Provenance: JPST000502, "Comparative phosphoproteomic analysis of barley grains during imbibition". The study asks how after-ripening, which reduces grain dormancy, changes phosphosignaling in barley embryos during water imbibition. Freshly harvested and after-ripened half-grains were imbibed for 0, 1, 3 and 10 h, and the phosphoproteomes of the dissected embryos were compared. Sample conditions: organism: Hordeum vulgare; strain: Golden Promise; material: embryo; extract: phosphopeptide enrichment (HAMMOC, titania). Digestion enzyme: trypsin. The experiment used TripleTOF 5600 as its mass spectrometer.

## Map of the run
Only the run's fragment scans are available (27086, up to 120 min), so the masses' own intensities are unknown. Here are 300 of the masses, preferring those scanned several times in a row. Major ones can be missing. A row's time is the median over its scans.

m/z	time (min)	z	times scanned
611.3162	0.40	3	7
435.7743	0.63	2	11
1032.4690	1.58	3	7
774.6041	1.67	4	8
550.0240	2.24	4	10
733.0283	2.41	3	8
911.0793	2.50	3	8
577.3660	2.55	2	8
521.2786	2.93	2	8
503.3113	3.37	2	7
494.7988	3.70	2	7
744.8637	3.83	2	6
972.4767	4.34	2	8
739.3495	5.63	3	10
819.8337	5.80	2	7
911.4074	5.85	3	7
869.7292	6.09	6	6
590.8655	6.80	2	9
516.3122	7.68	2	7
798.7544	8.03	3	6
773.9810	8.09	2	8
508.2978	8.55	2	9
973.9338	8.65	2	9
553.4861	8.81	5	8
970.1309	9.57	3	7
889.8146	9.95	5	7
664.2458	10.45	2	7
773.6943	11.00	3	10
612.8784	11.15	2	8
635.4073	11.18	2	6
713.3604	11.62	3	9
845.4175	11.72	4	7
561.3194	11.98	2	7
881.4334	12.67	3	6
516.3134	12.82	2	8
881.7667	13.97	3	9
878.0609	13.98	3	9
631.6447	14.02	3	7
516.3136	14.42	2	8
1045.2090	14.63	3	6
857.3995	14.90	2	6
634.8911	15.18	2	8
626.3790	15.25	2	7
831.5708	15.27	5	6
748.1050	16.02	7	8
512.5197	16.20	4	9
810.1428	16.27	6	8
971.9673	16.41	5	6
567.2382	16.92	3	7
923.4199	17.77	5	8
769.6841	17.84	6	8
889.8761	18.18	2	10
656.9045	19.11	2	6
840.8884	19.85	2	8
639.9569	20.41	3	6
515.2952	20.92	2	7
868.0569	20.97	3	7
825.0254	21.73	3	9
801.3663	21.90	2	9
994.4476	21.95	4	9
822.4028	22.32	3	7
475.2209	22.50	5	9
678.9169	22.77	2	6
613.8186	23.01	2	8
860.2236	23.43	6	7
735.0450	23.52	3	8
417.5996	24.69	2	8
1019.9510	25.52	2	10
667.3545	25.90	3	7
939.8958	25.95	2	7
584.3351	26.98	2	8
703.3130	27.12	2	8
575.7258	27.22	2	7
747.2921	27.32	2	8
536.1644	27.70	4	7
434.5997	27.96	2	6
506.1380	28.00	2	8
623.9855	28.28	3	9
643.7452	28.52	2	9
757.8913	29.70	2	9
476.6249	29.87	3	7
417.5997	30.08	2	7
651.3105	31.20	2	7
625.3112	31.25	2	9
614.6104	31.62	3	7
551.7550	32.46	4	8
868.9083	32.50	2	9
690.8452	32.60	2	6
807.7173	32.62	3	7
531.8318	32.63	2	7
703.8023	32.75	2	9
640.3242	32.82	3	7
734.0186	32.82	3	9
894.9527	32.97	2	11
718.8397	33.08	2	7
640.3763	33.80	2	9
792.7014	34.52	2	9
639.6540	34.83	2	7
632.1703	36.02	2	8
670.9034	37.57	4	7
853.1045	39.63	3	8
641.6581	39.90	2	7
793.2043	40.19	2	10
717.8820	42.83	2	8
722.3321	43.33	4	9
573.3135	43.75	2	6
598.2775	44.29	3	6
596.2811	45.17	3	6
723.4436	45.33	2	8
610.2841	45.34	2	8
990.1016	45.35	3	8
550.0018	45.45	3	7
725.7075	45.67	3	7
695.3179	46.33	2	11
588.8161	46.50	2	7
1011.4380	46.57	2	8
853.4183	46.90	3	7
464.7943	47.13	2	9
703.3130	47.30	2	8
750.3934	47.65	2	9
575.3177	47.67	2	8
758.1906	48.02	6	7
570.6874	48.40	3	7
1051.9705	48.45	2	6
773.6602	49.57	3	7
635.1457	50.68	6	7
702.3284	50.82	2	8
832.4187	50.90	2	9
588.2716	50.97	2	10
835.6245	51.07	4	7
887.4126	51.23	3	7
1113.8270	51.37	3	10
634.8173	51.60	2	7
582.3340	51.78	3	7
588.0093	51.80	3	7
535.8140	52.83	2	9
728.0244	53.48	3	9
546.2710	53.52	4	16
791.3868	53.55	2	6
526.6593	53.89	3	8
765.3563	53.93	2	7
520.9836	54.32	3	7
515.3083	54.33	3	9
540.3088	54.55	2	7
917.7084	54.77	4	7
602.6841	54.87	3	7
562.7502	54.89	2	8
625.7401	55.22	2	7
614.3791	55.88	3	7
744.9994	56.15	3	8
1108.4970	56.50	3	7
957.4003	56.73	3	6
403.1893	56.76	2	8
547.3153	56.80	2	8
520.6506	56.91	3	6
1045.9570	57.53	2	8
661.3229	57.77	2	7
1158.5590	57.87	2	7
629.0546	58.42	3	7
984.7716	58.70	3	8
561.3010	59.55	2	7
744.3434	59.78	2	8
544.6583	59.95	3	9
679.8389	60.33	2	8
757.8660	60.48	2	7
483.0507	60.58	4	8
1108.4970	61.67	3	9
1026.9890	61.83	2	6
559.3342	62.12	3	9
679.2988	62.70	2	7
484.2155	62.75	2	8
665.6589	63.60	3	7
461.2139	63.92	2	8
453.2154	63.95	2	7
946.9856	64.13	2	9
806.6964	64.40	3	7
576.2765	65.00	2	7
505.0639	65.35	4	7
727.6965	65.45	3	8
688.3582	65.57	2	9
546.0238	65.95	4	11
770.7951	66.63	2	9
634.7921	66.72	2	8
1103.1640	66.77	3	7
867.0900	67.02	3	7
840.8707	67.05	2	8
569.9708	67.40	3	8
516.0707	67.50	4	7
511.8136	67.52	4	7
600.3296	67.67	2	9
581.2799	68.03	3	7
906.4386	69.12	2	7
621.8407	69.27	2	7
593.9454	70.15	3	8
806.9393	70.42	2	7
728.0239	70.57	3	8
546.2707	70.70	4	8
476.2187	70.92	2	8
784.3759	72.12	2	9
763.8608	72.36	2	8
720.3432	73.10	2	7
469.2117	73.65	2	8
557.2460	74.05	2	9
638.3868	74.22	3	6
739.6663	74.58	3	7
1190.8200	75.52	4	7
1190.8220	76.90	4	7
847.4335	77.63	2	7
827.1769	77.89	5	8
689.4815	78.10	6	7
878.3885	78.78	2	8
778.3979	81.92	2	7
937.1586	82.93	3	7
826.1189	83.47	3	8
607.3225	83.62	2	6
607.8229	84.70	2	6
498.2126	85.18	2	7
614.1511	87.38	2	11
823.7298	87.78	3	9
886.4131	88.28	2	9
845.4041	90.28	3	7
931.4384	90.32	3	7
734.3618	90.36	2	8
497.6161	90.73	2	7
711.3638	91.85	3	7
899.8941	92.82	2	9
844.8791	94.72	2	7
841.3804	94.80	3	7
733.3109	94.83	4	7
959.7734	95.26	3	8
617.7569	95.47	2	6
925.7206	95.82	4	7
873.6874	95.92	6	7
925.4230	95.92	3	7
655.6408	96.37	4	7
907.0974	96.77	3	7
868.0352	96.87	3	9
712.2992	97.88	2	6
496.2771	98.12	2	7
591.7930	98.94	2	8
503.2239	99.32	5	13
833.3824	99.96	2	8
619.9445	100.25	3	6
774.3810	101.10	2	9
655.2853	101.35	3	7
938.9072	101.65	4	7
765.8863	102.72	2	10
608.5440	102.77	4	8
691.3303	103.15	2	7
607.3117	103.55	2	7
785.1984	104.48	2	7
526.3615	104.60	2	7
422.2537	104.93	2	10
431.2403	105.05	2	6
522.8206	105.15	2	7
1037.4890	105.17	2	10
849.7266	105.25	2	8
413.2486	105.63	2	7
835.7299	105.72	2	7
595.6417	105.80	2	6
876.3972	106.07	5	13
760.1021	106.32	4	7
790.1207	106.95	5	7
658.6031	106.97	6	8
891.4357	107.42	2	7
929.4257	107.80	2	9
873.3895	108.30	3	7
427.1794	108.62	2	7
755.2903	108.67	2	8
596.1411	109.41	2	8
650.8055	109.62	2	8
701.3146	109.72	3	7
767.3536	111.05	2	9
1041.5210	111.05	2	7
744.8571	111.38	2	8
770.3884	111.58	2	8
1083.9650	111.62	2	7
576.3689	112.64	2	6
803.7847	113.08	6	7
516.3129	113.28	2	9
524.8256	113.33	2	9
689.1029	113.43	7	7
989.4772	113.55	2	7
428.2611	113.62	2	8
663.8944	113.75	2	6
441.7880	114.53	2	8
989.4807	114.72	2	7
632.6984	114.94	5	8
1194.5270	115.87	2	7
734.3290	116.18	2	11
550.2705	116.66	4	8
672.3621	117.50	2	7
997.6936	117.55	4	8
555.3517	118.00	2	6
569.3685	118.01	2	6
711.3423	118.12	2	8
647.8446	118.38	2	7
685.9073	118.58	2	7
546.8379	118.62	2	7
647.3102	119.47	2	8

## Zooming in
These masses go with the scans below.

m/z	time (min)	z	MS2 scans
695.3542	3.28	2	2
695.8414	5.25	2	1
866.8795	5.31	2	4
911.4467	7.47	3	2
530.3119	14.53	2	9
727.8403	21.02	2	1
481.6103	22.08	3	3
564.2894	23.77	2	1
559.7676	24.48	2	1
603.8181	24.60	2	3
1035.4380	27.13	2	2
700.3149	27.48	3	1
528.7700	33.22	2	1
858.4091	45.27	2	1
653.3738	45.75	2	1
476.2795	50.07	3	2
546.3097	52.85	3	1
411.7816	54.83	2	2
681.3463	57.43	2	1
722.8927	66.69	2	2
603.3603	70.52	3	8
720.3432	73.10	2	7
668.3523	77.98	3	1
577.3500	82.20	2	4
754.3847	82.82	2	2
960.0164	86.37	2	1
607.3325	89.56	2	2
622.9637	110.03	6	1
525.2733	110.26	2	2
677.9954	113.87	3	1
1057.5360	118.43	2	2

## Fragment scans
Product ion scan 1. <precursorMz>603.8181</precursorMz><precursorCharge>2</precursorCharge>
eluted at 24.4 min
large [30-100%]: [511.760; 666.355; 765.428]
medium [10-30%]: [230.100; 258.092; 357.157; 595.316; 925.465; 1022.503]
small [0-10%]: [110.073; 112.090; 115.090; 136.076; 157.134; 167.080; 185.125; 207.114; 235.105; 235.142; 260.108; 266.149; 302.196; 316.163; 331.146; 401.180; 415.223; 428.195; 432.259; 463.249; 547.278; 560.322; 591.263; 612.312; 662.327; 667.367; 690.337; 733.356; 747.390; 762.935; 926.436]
Shortlist:
1. LAPC(+57.02)VAYVTGR (99%)
Labelled peaks:
immonium Y: 136.076
a2: 157.134
b2: 185.125
int PC(+57.02): 258.092
int C(+57.02)V: 260.108
y3-NH3: 316.163
int C(+57.02)VA: 331.146
int PC(+57.02)V: 357.157
y4-NH3: 415.223
int APC(+57.02)V: 428.195
y4: 432.259
y9 2+: 511.760
y10 2+: 547.278
int PC(+57.02)VAY: 591.263
y5: 595.316
b6: 612.312
y6: 666.355
y7: 765.428
y8: 925.465
y9: 1022.503

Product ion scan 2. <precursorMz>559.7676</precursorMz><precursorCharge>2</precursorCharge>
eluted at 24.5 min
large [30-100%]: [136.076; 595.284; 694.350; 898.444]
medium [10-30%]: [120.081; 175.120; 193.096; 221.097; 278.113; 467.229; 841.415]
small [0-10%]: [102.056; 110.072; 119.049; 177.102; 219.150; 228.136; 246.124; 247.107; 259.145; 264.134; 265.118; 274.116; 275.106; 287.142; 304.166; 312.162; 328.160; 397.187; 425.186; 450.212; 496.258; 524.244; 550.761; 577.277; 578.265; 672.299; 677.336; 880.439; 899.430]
Shortlist:
1. GYGFVQYER (99%)
Labelled peaks:
immonium E: 102.056
immonium F: 120.081
immonium Y: 136.076
y1: 175.120
a2: 193.096
int VQ: 228.136
b3: 278.113
y2: 304.166
a4: 397.187
b4: 425.186
y3: 467.229
a5: 496.258
b5: 524.244
parent-H2O 2+: 550.761
y4-H2O: 577.277
y4-NH3: 578.265
y4: 595.284
y5-NH3: 677.336
y5: 694.350
y6: 841.415
y7-H2O: 880.439
y7: 898.444

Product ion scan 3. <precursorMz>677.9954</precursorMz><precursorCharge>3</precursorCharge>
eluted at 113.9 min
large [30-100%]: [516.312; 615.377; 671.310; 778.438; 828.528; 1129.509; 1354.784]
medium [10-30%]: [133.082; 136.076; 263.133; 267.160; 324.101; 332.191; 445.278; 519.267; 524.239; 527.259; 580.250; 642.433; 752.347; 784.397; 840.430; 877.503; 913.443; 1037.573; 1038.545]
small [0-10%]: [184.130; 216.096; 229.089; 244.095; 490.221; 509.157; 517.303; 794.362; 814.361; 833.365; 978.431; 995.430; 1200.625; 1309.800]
Shortlist:
1. GTNESETLYC(+57.02)VYVAIGQK (90%)
Labelled peaks:
immonium Y: 136.076
y3: 332.191
y4: 445.278
y5: 516.312
y9 2+: 519.267
y6: 615.377
y7: 778.438
b8-H2O: 814.361
y8: 877.503
b9: 995.430
y10: 1200.625

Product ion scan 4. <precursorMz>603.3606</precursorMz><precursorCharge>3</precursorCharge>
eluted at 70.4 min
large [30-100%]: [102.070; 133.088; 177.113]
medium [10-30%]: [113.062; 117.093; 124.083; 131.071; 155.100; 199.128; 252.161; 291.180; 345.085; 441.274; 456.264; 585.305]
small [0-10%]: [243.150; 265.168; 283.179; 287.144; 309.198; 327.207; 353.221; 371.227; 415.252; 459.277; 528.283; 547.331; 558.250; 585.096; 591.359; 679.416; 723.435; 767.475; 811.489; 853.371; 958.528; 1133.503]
Shortlist: not identified

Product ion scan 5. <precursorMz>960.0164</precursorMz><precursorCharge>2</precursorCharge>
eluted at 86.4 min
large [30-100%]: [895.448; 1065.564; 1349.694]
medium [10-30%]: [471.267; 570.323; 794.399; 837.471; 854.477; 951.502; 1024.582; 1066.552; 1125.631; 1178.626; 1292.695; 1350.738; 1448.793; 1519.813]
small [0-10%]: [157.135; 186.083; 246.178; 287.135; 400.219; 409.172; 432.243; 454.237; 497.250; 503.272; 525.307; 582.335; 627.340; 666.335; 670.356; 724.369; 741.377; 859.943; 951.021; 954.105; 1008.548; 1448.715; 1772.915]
Shortlist:
1. ALTNAVGNLGITGAYADAVK (99%)
Labelled peaks:
a2: 157.135
y2: 246.178
int TNA: 287.135
b4: 400.219
y4: 432.243
b5-NH3: 454.237
y5: 503.272
b6: 570.323
b7: 627.340
y6: 666.335
b8-NH3: 724.369
b8: 741.377
y8: 794.399
b9: 854.477
y9: 895.448
parent-H2O 2+: 951.021
parent-NH3 2+: 951.502
y10: 1008.548
b11: 1024.582
y11: 1065.564
b12: 1125.631
y12: 1178.626
y13: 1292.695
y14: 1349.694
y15: 1448.793
y16: 1519.813
b19: 1772.915

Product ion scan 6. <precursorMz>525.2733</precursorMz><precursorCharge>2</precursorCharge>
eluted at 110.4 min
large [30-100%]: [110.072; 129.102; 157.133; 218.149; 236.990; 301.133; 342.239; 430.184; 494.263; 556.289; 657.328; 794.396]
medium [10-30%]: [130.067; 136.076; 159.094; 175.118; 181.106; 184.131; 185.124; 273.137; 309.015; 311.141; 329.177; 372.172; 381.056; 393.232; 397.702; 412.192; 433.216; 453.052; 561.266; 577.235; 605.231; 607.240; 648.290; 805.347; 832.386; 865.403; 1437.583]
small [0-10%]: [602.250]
Shortlist:
1. ALAHYFEAK (99%)
Labelled peaks:
immonium H: 110.072
y1-H2O: 129.102
immonium Y: 136.076
a2: 157.133
y2: 218.149
int HY-CO: 273.137
int HY: 301.133
int YF: 311.141
y3-H2O: 329.177
y6 2+: 397.702
y7 2+: 433.216
y4: 494.263
b5: 556.289
y5: 657.328
y6: 794.396
b7: 832.386
y7: 865.403

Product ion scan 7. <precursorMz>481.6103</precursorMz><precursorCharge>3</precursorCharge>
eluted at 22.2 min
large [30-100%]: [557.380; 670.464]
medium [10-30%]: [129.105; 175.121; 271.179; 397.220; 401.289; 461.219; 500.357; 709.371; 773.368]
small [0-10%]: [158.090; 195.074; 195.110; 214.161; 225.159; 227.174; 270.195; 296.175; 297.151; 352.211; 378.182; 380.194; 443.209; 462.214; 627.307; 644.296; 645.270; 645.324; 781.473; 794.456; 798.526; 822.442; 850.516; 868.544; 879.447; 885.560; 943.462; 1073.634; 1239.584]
Shortlist:
1. KGQM(+15.99)PSQIGVLLR (99%)
Labelled peaks:
y1-NH3: 158.090
y1: 175.121
y2-H2O: 270.195
y2-NH3: 271.179
b3-H2O: 296.175
b3-NH3: 297.151
b7-H2O 2+: 378.182
b4-CH4SO: 397.220
y3: 401.289
b4-H2O: 443.209
b4: 461.219
y4: 500.357
y5: 557.380
b6-H2O: 627.307
y6: 670.464
b7-CH4SO: 709.371
b7: 773.368
y7: 798.526
y8-NH3: 868.544
y8: 885.560
b9: 943.462

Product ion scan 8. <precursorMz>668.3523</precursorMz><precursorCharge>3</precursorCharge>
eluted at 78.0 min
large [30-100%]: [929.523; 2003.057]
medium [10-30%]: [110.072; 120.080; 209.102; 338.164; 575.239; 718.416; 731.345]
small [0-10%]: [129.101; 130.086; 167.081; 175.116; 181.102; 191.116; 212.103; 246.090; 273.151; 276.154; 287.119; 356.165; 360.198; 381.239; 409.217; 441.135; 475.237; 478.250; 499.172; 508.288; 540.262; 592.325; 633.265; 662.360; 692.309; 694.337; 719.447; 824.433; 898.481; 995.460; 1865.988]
Shortlist:
1. HAFFDLASGKPNPLVAYR (99%)
Labelled peaks:
immonium H: 110.072
immonium F: 120.080
y1: 175.116
b2: 209.102
int PN: 212.103
int SGK: 273.151
b3-H2O: 338.164
b3: 356.165
y3: 409.217
y4: 508.288
y11-H2O 2+: 592.325
parent-H2O 3+: 662.360
y6: 718.416
b6: 731.345
y15 2+: 824.433
y8: 929.523
y17: 1865.988

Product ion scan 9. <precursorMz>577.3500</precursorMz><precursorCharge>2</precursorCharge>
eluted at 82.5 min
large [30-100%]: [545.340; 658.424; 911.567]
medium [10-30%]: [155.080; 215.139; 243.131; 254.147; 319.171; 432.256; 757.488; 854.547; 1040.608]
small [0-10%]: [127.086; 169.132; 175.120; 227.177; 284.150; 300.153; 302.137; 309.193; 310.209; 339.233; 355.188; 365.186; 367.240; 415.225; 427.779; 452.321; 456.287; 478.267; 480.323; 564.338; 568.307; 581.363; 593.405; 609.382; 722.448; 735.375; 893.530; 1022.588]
Shortlist:
1. LEGPVLLLGSR (99%)
Labelled peaks:
int GP-CO: 127.086
int GP: 155.080
y1: 175.120
a2: 215.139
int LL: 227.177
b2: 243.131
int GPV: 254.147
b3: 300.153
y3: 319.171
y4-NH3: 415.225
y8 2+: 427.779
y4: 432.256
y9 2+: 456.287
b5-H2O: 478.267
y5: 545.340
int PVLLLG: 593.405
y6: 658.424
b7: 722.448
y7: 757.488
y8: 854.547
y9: 911.567
y10-H2O: 1022.588
y10: 1040.608

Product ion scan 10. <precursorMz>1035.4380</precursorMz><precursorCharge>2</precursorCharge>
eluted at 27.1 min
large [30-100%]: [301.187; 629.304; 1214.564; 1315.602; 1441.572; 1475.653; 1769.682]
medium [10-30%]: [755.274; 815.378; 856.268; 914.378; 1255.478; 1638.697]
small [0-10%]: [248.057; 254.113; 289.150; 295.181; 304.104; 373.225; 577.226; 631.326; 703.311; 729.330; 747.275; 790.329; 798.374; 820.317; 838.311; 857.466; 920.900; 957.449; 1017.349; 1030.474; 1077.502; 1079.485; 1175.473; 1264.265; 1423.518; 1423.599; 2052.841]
Shortlist:
1. GATSDYC(+57.02)TPSSQWPC(+57.02)APGK (99%)
Labelled peaks:
y3: 301.187
b6-H2O: 577.226
y6: 629.304
y13-H2O 2+: 729.330
b7: 755.274
y7-NH3: 798.374
y7: 815.378
b8-H2O: 838.311
y16 2+: 920.900
y9: 1030.474
y11: 1214.564
b12: 1255.478
y12: 1315.602
b13: 1441.572
y13: 1475.653
y14: 1638.697
b16: 1769.682

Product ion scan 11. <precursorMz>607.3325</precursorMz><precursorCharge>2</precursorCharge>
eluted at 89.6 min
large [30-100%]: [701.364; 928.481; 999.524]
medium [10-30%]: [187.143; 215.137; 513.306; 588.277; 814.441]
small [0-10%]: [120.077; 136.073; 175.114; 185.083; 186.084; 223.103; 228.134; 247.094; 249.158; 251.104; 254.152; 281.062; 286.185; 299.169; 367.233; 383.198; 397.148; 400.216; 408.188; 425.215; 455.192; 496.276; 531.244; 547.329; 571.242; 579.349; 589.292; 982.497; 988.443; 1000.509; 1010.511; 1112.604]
Shortlist:
1. TLANILYSYR (99%)
Labelled peaks:
immonium Y: 136.073
a2: 187.143
b2: 215.137
int NI: 228.134
int YS: 251.104
int LAN: 299.169
b4-NH3: 383.198
b4: 400.216
y3-NH3: 408.188
y3: 425.215
b5-NH3: 496.276
b5: 513.306
y4-NH3: 571.242
y4: 588.277
y5: 701.364
y6: 814.441
y7: 928.481
y8-NH3: 982.497
y8: 999.524
y9: 1112.604

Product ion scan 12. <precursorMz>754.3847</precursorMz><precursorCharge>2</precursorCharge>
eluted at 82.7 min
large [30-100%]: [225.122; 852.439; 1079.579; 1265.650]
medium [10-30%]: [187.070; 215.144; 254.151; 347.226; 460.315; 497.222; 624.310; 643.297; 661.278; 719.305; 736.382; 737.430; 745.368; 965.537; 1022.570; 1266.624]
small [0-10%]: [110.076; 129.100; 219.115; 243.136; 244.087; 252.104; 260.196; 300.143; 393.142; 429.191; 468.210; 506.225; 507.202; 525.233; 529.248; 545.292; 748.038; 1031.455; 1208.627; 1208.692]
Shortlist:
1. ELGEGGIDNYLSIK (99%)
Labelled peaks:
int GE: 187.070
a2: 215.144
b2-H2O: 225.122
b2: 243.136
y2: 260.196
y3: 347.226
int DNY: 393.142
b4: 429.191
y4: 460.315
b5-H2O: 468.210
int IDNY: 506.225
b6-H2O: 525.233
y12-H2O 2+: 624.310
y6: 737.430
parent-H2O 2+: 745.368
y7: 852.439
y8: 965.537
y9: 1022.570
b10-NH3: 1031.455
y10: 1079.579
y11: 1208.627
y12: 1265.650

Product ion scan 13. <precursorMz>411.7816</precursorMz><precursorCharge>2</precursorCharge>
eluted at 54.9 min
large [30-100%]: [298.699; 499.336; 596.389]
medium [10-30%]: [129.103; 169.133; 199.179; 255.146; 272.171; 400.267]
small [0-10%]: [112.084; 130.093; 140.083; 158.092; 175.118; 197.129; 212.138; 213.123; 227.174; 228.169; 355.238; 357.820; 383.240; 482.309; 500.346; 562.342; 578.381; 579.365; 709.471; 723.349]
Shortlist:
1. ILPVKPR (99%)
Labelled peaks:
y1-NH3: 158.092
int PV-CO: 169.133
y1: 175.118
int PV: 197.129
a2: 199.179
b2: 227.174
int VK: 228.169
y2-NH3: 255.146
y2: 272.171
y5 2+: 298.699
y6 2+: 355.238
y3-NH3: 383.240
y3: 400.267
y4-NH3: 482.309
y4: 499.336
y5-NH3: 579.365
y5: 596.389
y6: 709.471

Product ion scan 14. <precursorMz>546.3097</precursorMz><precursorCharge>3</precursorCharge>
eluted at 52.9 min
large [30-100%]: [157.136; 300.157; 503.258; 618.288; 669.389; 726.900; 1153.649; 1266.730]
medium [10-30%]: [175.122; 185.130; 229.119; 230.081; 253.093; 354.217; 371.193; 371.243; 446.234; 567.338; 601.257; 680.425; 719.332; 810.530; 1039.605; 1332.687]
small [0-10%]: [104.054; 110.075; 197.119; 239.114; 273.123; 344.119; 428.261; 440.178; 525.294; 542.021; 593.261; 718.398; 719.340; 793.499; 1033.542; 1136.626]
Shortlist:
1. ALDALNGGDLIGRPVR (99%)
Labelled peaks:
a2: 157.136
y1: 175.122
b2: 185.130
int LD: 229.119
b3: 300.157
int NGGD: 344.119
y3-NH3: 354.217
b4: 371.193
y3: 371.243
y5-NH3: 567.338
y13 2+: 669.389
y6-NH3: 680.425
y14-NH3 2+: 718.398
y14 2+: 726.900
y7-NH3: 793.499
y7: 810.530
y10: 1039.605
y11-NH3: 1136.626
y11: 1153.649
y12: 1266.730

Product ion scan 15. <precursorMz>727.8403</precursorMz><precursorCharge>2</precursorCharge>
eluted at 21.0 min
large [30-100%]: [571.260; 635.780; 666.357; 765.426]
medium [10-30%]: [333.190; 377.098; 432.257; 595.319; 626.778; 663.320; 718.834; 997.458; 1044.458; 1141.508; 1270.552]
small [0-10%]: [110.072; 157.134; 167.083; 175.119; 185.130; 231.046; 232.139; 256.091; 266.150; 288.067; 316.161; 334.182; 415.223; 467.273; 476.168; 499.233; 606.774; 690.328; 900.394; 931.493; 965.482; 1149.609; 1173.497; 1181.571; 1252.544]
Against scan 1, the neutral mass is about 248.04 Da heavier. The peaks in common include scan 1's b2, y4, y5, y6 and y7. Moved by the same mass, divided by the ion's charge: that scan's y8 to 1173.497, y9 to 1270.552, y9 2+ to 635.780.
Shortlist:
1. LAPC(+305.07)VAYVTGR (90%)
Labelled peaks:
a2: 157.134
y1: 175.119
b2: 185.130
y2: 232.139
y3-NH3: 316.161
y3: 333.190
y4: 432.257
y5: 595.319
y9-H2O 2+: 626.778
y9 2+: 635.780
y6: 666.357
parent-H2O 2+: 718.834
y7: 765.426
y8: 1173.497
y9-H2O: 1252.544
y9: 1270.552

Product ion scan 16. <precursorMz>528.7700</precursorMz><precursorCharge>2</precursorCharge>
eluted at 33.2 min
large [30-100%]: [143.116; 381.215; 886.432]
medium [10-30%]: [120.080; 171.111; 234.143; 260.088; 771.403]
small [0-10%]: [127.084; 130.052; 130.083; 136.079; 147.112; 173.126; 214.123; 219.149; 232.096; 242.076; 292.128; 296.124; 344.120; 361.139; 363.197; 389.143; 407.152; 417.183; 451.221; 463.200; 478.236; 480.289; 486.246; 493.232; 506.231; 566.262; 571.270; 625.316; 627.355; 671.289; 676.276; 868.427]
Shortlist:
1. AVDGSFVFSK (99%)
Labelled peaks:
immonium F: 120.080
a2: 143.116
y1: 147.112
b2: 171.111
y2: 234.143
int DGS-H2O: 242.076
int DGS: 260.088
int GSF: 292.128
y3-H2O: 363.197
y3: 381.215
y4: 480.289
y5: 627.355
y7: 771.403
y8-H2O: 868.427
y8: 886.432

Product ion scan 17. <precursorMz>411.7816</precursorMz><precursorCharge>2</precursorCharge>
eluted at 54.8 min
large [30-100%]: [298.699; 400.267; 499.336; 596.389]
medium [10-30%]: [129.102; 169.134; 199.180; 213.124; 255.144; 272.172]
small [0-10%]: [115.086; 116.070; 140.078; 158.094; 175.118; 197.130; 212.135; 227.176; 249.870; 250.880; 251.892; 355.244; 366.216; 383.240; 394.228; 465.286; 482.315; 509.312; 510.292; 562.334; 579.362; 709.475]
Same precursor as scan 13 and at about the same time. Shared peaks include scan 13's y1, y2, y3, y4, y5, y5 2+, y6 and y6 2+.
Shortlist:
1. ILPVKPR (99%)
Labelled peaks:
y1-NH3: 158.094
int PV-CO: 169.134
y1: 175.118
int PV: 197.130
a2: 199.180
b2: 227.176
y2-NH3: 255.144
y2: 272.172
y5 2+: 298.699
y6 2+: 355.244
y3-NH3: 383.240
y3: 400.267
y4: 499.336
y5-NH3: 579.362
y5: 596.389
y6: 709.475

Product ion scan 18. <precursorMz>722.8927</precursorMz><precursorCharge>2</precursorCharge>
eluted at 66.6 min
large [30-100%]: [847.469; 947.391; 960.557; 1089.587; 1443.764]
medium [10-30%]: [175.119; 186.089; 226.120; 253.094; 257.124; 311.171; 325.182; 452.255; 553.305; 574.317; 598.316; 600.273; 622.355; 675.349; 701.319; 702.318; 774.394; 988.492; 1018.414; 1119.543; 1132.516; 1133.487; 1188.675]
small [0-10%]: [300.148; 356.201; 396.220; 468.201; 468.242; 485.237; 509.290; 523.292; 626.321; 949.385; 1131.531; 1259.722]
Shortlist:
1. ANAVELPQVAFTGK (99%)
Labelled peaks:
b2: 186.089
int PQ: 226.120
b3: 257.124
y4: 452.255
b5-NH3: 468.201
b5: 485.237
y5: 523.292
b6: 598.316
y6: 622.355
y8: 847.469
y9: 960.557
y10: 1089.587
y11: 1188.675
y12: 1259.722

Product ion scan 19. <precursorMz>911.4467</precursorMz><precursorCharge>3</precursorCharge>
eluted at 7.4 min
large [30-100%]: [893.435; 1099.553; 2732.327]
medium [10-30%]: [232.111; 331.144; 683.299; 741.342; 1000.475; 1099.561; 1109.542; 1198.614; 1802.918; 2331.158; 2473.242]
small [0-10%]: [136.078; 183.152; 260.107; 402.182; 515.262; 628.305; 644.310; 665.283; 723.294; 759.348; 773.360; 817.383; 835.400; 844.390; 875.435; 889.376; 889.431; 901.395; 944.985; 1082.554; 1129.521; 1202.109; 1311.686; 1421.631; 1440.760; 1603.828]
Shortlist:
1. C(+57.02)VAALEEAGVEYELVPINFGTGEHK (50%)
2. C(+57.02)VAALEEAGVEYEIVPINFGTGEHK (50%)
I/L variants: identical fragment masses.
Labelled peaks under the best match:
immonium Y: 136.078
a2: 232.111
b2: 260.107
b3: 331.144
b4: 402.182
b5: 515.262
y6: 628.305
b6: 644.310
b7: 773.360
b8: 844.390
y8: 889.431
b9: 901.395
y17 2+: 944.985
b10: 1000.475
y10: 1099.553
y20 2+: 1109.542
b11: 1129.521
y11: 1198.614
y12: 1311.686
b13: 1421.631
y13: 1440.760
y14: 1603.828
y21: 2331.158
y23: 2473.242
parent: 2732.327

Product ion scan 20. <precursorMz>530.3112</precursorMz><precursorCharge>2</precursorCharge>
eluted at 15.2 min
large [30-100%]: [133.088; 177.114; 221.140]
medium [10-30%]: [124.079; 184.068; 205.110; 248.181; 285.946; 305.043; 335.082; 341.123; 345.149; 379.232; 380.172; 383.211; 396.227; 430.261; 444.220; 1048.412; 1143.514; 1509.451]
Shortlist: none found

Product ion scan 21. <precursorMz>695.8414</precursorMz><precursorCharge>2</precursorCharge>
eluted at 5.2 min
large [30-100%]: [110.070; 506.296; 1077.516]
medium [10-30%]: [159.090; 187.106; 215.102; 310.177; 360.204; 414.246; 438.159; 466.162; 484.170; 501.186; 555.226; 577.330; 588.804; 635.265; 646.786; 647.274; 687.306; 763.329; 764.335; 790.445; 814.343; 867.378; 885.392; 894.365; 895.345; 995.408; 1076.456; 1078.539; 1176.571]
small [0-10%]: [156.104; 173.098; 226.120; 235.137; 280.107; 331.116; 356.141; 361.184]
Shortlist:
1. VDVN(+0.98)GDNVAPVYK (85%)
Labelled peaks:
a2: 187.106
b2: 215.102
y2: 310.177
y4: 506.296
y5: 577.330
y11 2+: 588.804
y7: 790.445
b8: 814.343
b9-H2O: 867.378
b9: 885.392
y10: 1077.516
y11: 1176.571

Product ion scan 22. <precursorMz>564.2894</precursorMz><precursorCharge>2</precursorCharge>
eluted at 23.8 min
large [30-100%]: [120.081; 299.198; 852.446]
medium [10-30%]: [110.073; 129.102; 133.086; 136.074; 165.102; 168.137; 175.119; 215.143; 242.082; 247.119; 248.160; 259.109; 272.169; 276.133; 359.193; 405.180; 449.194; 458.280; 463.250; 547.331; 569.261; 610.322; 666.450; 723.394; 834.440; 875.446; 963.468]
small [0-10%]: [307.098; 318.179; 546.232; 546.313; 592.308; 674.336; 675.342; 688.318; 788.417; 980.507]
Shortlist:
1. FQELFSQTK (99%)
Labelled peaks:
immonium F: 120.081
y1-H2O: 129.102
y2: 248.160
b2-NH3: 259.109
b2: 276.133
y3-NH3: 359.193
b3: 405.180
y4: 463.250
y5-H2O: 592.308
y5: 610.322
y6: 723.394
y7-H2O: 834.440
y7: 852.446
b8-H2O: 963.468
y8: 980.507

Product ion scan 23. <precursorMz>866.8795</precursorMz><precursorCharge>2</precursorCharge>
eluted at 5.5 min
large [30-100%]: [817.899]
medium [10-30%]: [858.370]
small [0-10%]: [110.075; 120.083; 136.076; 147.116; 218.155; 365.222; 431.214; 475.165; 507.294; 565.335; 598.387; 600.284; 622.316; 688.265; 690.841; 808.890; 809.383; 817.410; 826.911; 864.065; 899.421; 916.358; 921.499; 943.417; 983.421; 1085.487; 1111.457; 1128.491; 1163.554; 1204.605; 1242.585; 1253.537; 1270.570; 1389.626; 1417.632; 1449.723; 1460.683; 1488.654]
Shortlist:
1. NASATS(+79.97)LRDDDAAFAK (45%)
2. NASAT(+79.97)SLRDDDAAFAK (30%)
3. NAS(+79.97)ATSLRDDDAAFAK (10%)
The doubt is over which residue is modified.
Labelled peaks under the best match:
immonium F: 120.083
y1: 147.116
y2: 218.155
y3: 365.222
y5: 507.294
b12-H3PO4 2+: 600.284
y6: 622.316
parent-H3PO4 2+: 817.899
parent-NH3 2+: 858.370
b10: 1111.457
b11-H3PO4: 1128.491
b13-H3PO4: 1270.570
y12: 1389.626
b14-H3PO4: 1417.632
y14-H3PO4: 1449.723
y13: 1460.683
b15-H3PO4: 1488.654

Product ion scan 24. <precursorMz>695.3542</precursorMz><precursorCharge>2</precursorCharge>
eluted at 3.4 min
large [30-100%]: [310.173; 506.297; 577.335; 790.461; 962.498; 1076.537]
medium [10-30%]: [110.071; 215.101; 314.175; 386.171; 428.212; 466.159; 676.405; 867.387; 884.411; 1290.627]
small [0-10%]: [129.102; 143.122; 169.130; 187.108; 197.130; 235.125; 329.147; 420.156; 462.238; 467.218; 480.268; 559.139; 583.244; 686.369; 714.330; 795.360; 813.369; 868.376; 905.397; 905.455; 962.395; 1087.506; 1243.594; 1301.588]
Against scan 21, this peptide measures about 0.97 Da lighter. Recurring here: that scan's b2, y2, y4, y5 and y7. Moved by the same mass: scan 21's b8 to 813.369, b9 to 884.411, y10 to 1076.537.
Shortlist:
1. VDVNGDNVAPVYK (99%)
Labelled peaks:
y1-H2O: 129.102
a2: 187.108
int PV: 197.130
b2: 215.101
y2: 310.173
b3: 314.175
int DVN: 329.147
b4: 428.212
b5-H2O: 467.218
y4: 506.297
y5: 577.335
b6-NH3: 583.244
y6: 676.405
y7: 790.461
b8-H2O: 795.360
b8: 813.369
b9-NH3: 867.387
b9: 884.411
y8: 905.455
y9: 962.498
y10: 1076.537
b12: 1243.594
y12: 1290.627

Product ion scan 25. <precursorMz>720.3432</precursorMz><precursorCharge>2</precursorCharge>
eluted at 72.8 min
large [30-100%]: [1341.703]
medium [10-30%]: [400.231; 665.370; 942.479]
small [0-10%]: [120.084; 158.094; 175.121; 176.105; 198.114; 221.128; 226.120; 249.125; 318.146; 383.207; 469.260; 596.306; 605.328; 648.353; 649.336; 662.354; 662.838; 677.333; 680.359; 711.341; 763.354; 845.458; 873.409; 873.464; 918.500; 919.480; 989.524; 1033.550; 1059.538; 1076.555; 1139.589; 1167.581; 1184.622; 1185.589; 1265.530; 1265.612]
Shortlist:
1. TFSANRPVS(+79.97)PQR (90%)
Labelled peaks:
immonium F: 120.084
y1-NH3: 158.094
y1: 175.121
a2: 221.128
b2: 249.125
b3-H2O: 318.146
y3-NH3: 383.207
y3: 400.231
y4-H3PO4: 469.260
y6-H3PO4: 665.370
b6: 677.333
parent-H2O 2+: 711.341
y6: 763.354
b8: 873.464
b9-H3PO4: 942.479
b11-H3PO4: 1167.581

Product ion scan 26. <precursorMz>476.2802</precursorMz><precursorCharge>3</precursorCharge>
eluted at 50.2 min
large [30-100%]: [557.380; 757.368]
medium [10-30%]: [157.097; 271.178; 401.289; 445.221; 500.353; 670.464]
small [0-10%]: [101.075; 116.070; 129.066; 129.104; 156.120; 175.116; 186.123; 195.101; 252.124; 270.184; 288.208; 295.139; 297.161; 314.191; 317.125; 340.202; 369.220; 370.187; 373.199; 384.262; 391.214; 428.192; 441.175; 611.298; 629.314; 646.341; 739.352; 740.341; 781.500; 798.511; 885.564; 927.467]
Against scan 7, this peptide measures about 15.99 Da lighter. Shared peaks include that scan's y1, y3, y4, y5, y6, y7 and y8. Shifted by that mass: scan 7's b4 to 445.221, b7 to 757.368, b9 to 927.467.
Shortlist:
1. KGQMPSQIGVLLR (99%)
Labelled peaks:
int GV-CO: 129.104
int GV: 157.097
y1: 175.116
b2: 186.123
int IGV: 270.184
y2-NH3: 271.178
y2: 288.208
b3-NH3: 297.161
b7-H2O 2+: 370.187
y3-NH3: 384.262
y3: 401.289
b4-NH3: 428.192
b4: 445.221
y4: 500.353
y5: 557.380
b6-H2O: 611.298
b6: 629.314
y6: 670.464
b7-H2O: 739.352
b7-NH3: 740.341
b7: 757.368
y7-NH3: 781.500
y7: 798.511
y8: 885.564
b9: 927.467

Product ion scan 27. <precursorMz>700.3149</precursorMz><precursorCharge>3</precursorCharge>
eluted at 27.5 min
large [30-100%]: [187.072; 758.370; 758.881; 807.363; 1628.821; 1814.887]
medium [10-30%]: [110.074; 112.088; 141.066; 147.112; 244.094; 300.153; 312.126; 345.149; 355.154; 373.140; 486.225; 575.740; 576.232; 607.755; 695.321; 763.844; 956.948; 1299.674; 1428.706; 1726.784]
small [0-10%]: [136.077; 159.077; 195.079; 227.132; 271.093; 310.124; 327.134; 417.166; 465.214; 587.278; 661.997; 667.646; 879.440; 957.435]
Shortlist:
1. GEGEISEASEEQIRELS(+79.97)R (70%)
2. GEGEISEAS(+79.97)EEQIRELSR (20%)
The doubt is over which residue is modified.
Labelled peaks under the best match:
immonium R-NH3: 112.088
a2: 159.077
b2: 187.072
b3: 244.094
b4: 373.140
int EASE: 417.166
b5: 486.225
parent-H3PO4 3+: 667.646
y13-H3PO4 2+: 758.370
y12 2+: 763.844
y13 2+: 807.363
y15-H3PO4 2+: 879.440
y16 2+: 956.948
y11-H3PO4: 1299.674
y12-H3PO4: 1428.706
y14-H3PO4: 1628.821
y14: 1726.784
y16-H3PO4: 1814.887

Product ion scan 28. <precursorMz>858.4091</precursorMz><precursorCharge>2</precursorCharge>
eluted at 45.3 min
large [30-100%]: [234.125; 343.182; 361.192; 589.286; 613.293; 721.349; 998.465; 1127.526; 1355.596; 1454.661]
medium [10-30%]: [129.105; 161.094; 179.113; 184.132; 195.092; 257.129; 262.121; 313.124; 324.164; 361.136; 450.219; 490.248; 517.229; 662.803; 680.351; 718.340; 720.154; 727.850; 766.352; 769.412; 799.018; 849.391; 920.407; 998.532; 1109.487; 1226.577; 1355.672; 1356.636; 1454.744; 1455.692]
Shortlist:
1. NFVEVEGNTIYSSEK (99%)
Labelled peaks:
a2: 234.125
b2: 262.121
b3-H2O: 343.182
b3: 361.192
y4: 450.219
y5: 613.293
b6: 718.340
y13 2+: 727.850
parent-H2O 2+: 849.391
y9: 998.465
y10: 1127.526
y11: 1226.577

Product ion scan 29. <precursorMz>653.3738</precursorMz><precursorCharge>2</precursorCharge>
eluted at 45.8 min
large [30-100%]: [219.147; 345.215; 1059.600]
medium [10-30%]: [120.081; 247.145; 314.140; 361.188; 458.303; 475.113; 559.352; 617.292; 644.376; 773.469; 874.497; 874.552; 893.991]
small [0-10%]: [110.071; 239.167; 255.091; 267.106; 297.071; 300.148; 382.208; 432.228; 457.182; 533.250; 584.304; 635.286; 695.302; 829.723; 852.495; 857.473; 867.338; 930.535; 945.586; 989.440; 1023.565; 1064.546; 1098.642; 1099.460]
Shortlist:
1. FVNATTLTIPTK (99%)
Labelled peaks:
immonium F: 120.081
a2: 219.147
b2: 247.145
y3: 345.215
b3: 361.188
b4: 432.228
y4: 458.303
y5: 559.352
b6-NH3: 617.292
parent-H2O 2+: 644.376
y7: 773.469
y10: 1059.600

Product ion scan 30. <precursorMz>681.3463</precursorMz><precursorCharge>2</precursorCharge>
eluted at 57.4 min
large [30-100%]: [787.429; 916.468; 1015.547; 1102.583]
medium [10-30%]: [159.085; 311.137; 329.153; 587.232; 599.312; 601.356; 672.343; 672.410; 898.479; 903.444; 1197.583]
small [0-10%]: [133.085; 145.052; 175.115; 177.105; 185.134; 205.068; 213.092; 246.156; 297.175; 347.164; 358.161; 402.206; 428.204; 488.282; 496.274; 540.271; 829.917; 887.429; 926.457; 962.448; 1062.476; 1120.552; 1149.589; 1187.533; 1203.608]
Shortlist:
1. SATSVEDALEIAR (99%)
Labelled peaks:
y2: 246.156
y4: 488.282
y5: 601.356
parent-H2O 2+: 672.343
y6: 672.410
y7: 787.429
y8-H2O: 898.479
y8: 916.468
y9: 1015.547
y10: 1102.583
y11: 1203.608

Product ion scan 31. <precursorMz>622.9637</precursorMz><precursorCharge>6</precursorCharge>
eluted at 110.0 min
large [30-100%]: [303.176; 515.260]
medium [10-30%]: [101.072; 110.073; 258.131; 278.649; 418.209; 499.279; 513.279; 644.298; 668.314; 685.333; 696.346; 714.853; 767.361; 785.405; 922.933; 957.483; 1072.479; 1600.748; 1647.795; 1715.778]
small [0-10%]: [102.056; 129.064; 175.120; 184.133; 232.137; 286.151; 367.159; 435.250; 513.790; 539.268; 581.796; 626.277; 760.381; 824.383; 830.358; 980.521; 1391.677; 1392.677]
Shortlist: unidentified

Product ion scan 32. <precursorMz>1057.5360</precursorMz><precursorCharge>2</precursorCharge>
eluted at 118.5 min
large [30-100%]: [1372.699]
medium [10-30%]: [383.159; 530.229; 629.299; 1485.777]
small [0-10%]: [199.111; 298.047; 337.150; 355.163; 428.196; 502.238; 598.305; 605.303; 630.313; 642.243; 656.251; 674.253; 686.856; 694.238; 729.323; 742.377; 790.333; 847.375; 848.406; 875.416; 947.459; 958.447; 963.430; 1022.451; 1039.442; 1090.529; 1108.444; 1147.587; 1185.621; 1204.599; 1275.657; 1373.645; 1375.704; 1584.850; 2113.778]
Shortlist:
1. QLC(+57.02)AGVRWMNRLGLM(+15.99)HR (55%)
2. QLC(+57.02)AGVRWM(+15.99)NRLGLMHR (10%)
The doubt is over which residue is modified.
Labelled peaks under the best match:
b5: 530.229
b6: 629.299
b11 2+: 686.856
b11: 1372.699
b12: 1485.777
y12: 1584.850

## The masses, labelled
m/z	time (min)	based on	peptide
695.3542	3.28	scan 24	VDVNGDNVAPVYK
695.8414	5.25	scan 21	VDVN(+0.98)GDNVAPVYK
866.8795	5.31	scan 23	NASATS(+79.97)LRDDDAAFAK (site uncertain)
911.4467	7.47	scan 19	C(+57.02)VAALEEAGVEYELVPINFGTGEHK (I or L uncertain)
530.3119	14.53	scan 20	unassigned
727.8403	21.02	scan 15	LAPC(+305.07)VAYVTGR
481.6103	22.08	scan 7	KGQM(+15.99)PSQIGVLLR
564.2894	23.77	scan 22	FQELFSQTK
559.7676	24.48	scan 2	GYGFVQYER
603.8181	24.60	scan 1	LAPC(+57.02)VAYVTGR
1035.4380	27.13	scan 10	GATSDYC(+57.02)TPSSQWPC(+57.02)APGK
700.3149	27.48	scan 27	GEGEISEASEEQIRELS(+79.97)R (site uncertain)
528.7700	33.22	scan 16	AVDGSFVFSK
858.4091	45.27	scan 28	NFVEVEGNTIYSSEK
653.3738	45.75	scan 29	FVNATTLTIPTK
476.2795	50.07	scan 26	KGQMPSQIGVLLR
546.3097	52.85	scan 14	ALDALNGGDLIGRPVR
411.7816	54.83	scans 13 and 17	ILPVKPR
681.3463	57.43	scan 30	SATSVEDALEIAR
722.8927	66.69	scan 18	ANAVELPQVAFTGK
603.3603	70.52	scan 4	unassigned
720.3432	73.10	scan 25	TFSANRPVS(+79.97)PQR
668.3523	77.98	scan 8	HAFFDLASGKPNPLVAYR
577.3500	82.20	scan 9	LEGPVLLLGSR
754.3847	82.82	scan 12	ELGEGGIDNYLSIK
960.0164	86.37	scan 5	ALTNAVGNLGITGAYADAVK
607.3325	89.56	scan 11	TLANILYSYR
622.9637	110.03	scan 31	unassigned
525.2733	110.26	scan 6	ALAHYFEAK
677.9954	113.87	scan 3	GTNESETLYC(+57.02)VYVAIGQK
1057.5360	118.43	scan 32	QLC(+57.02)AGVRWMNRLGLM(+15.99)HR (uncertain)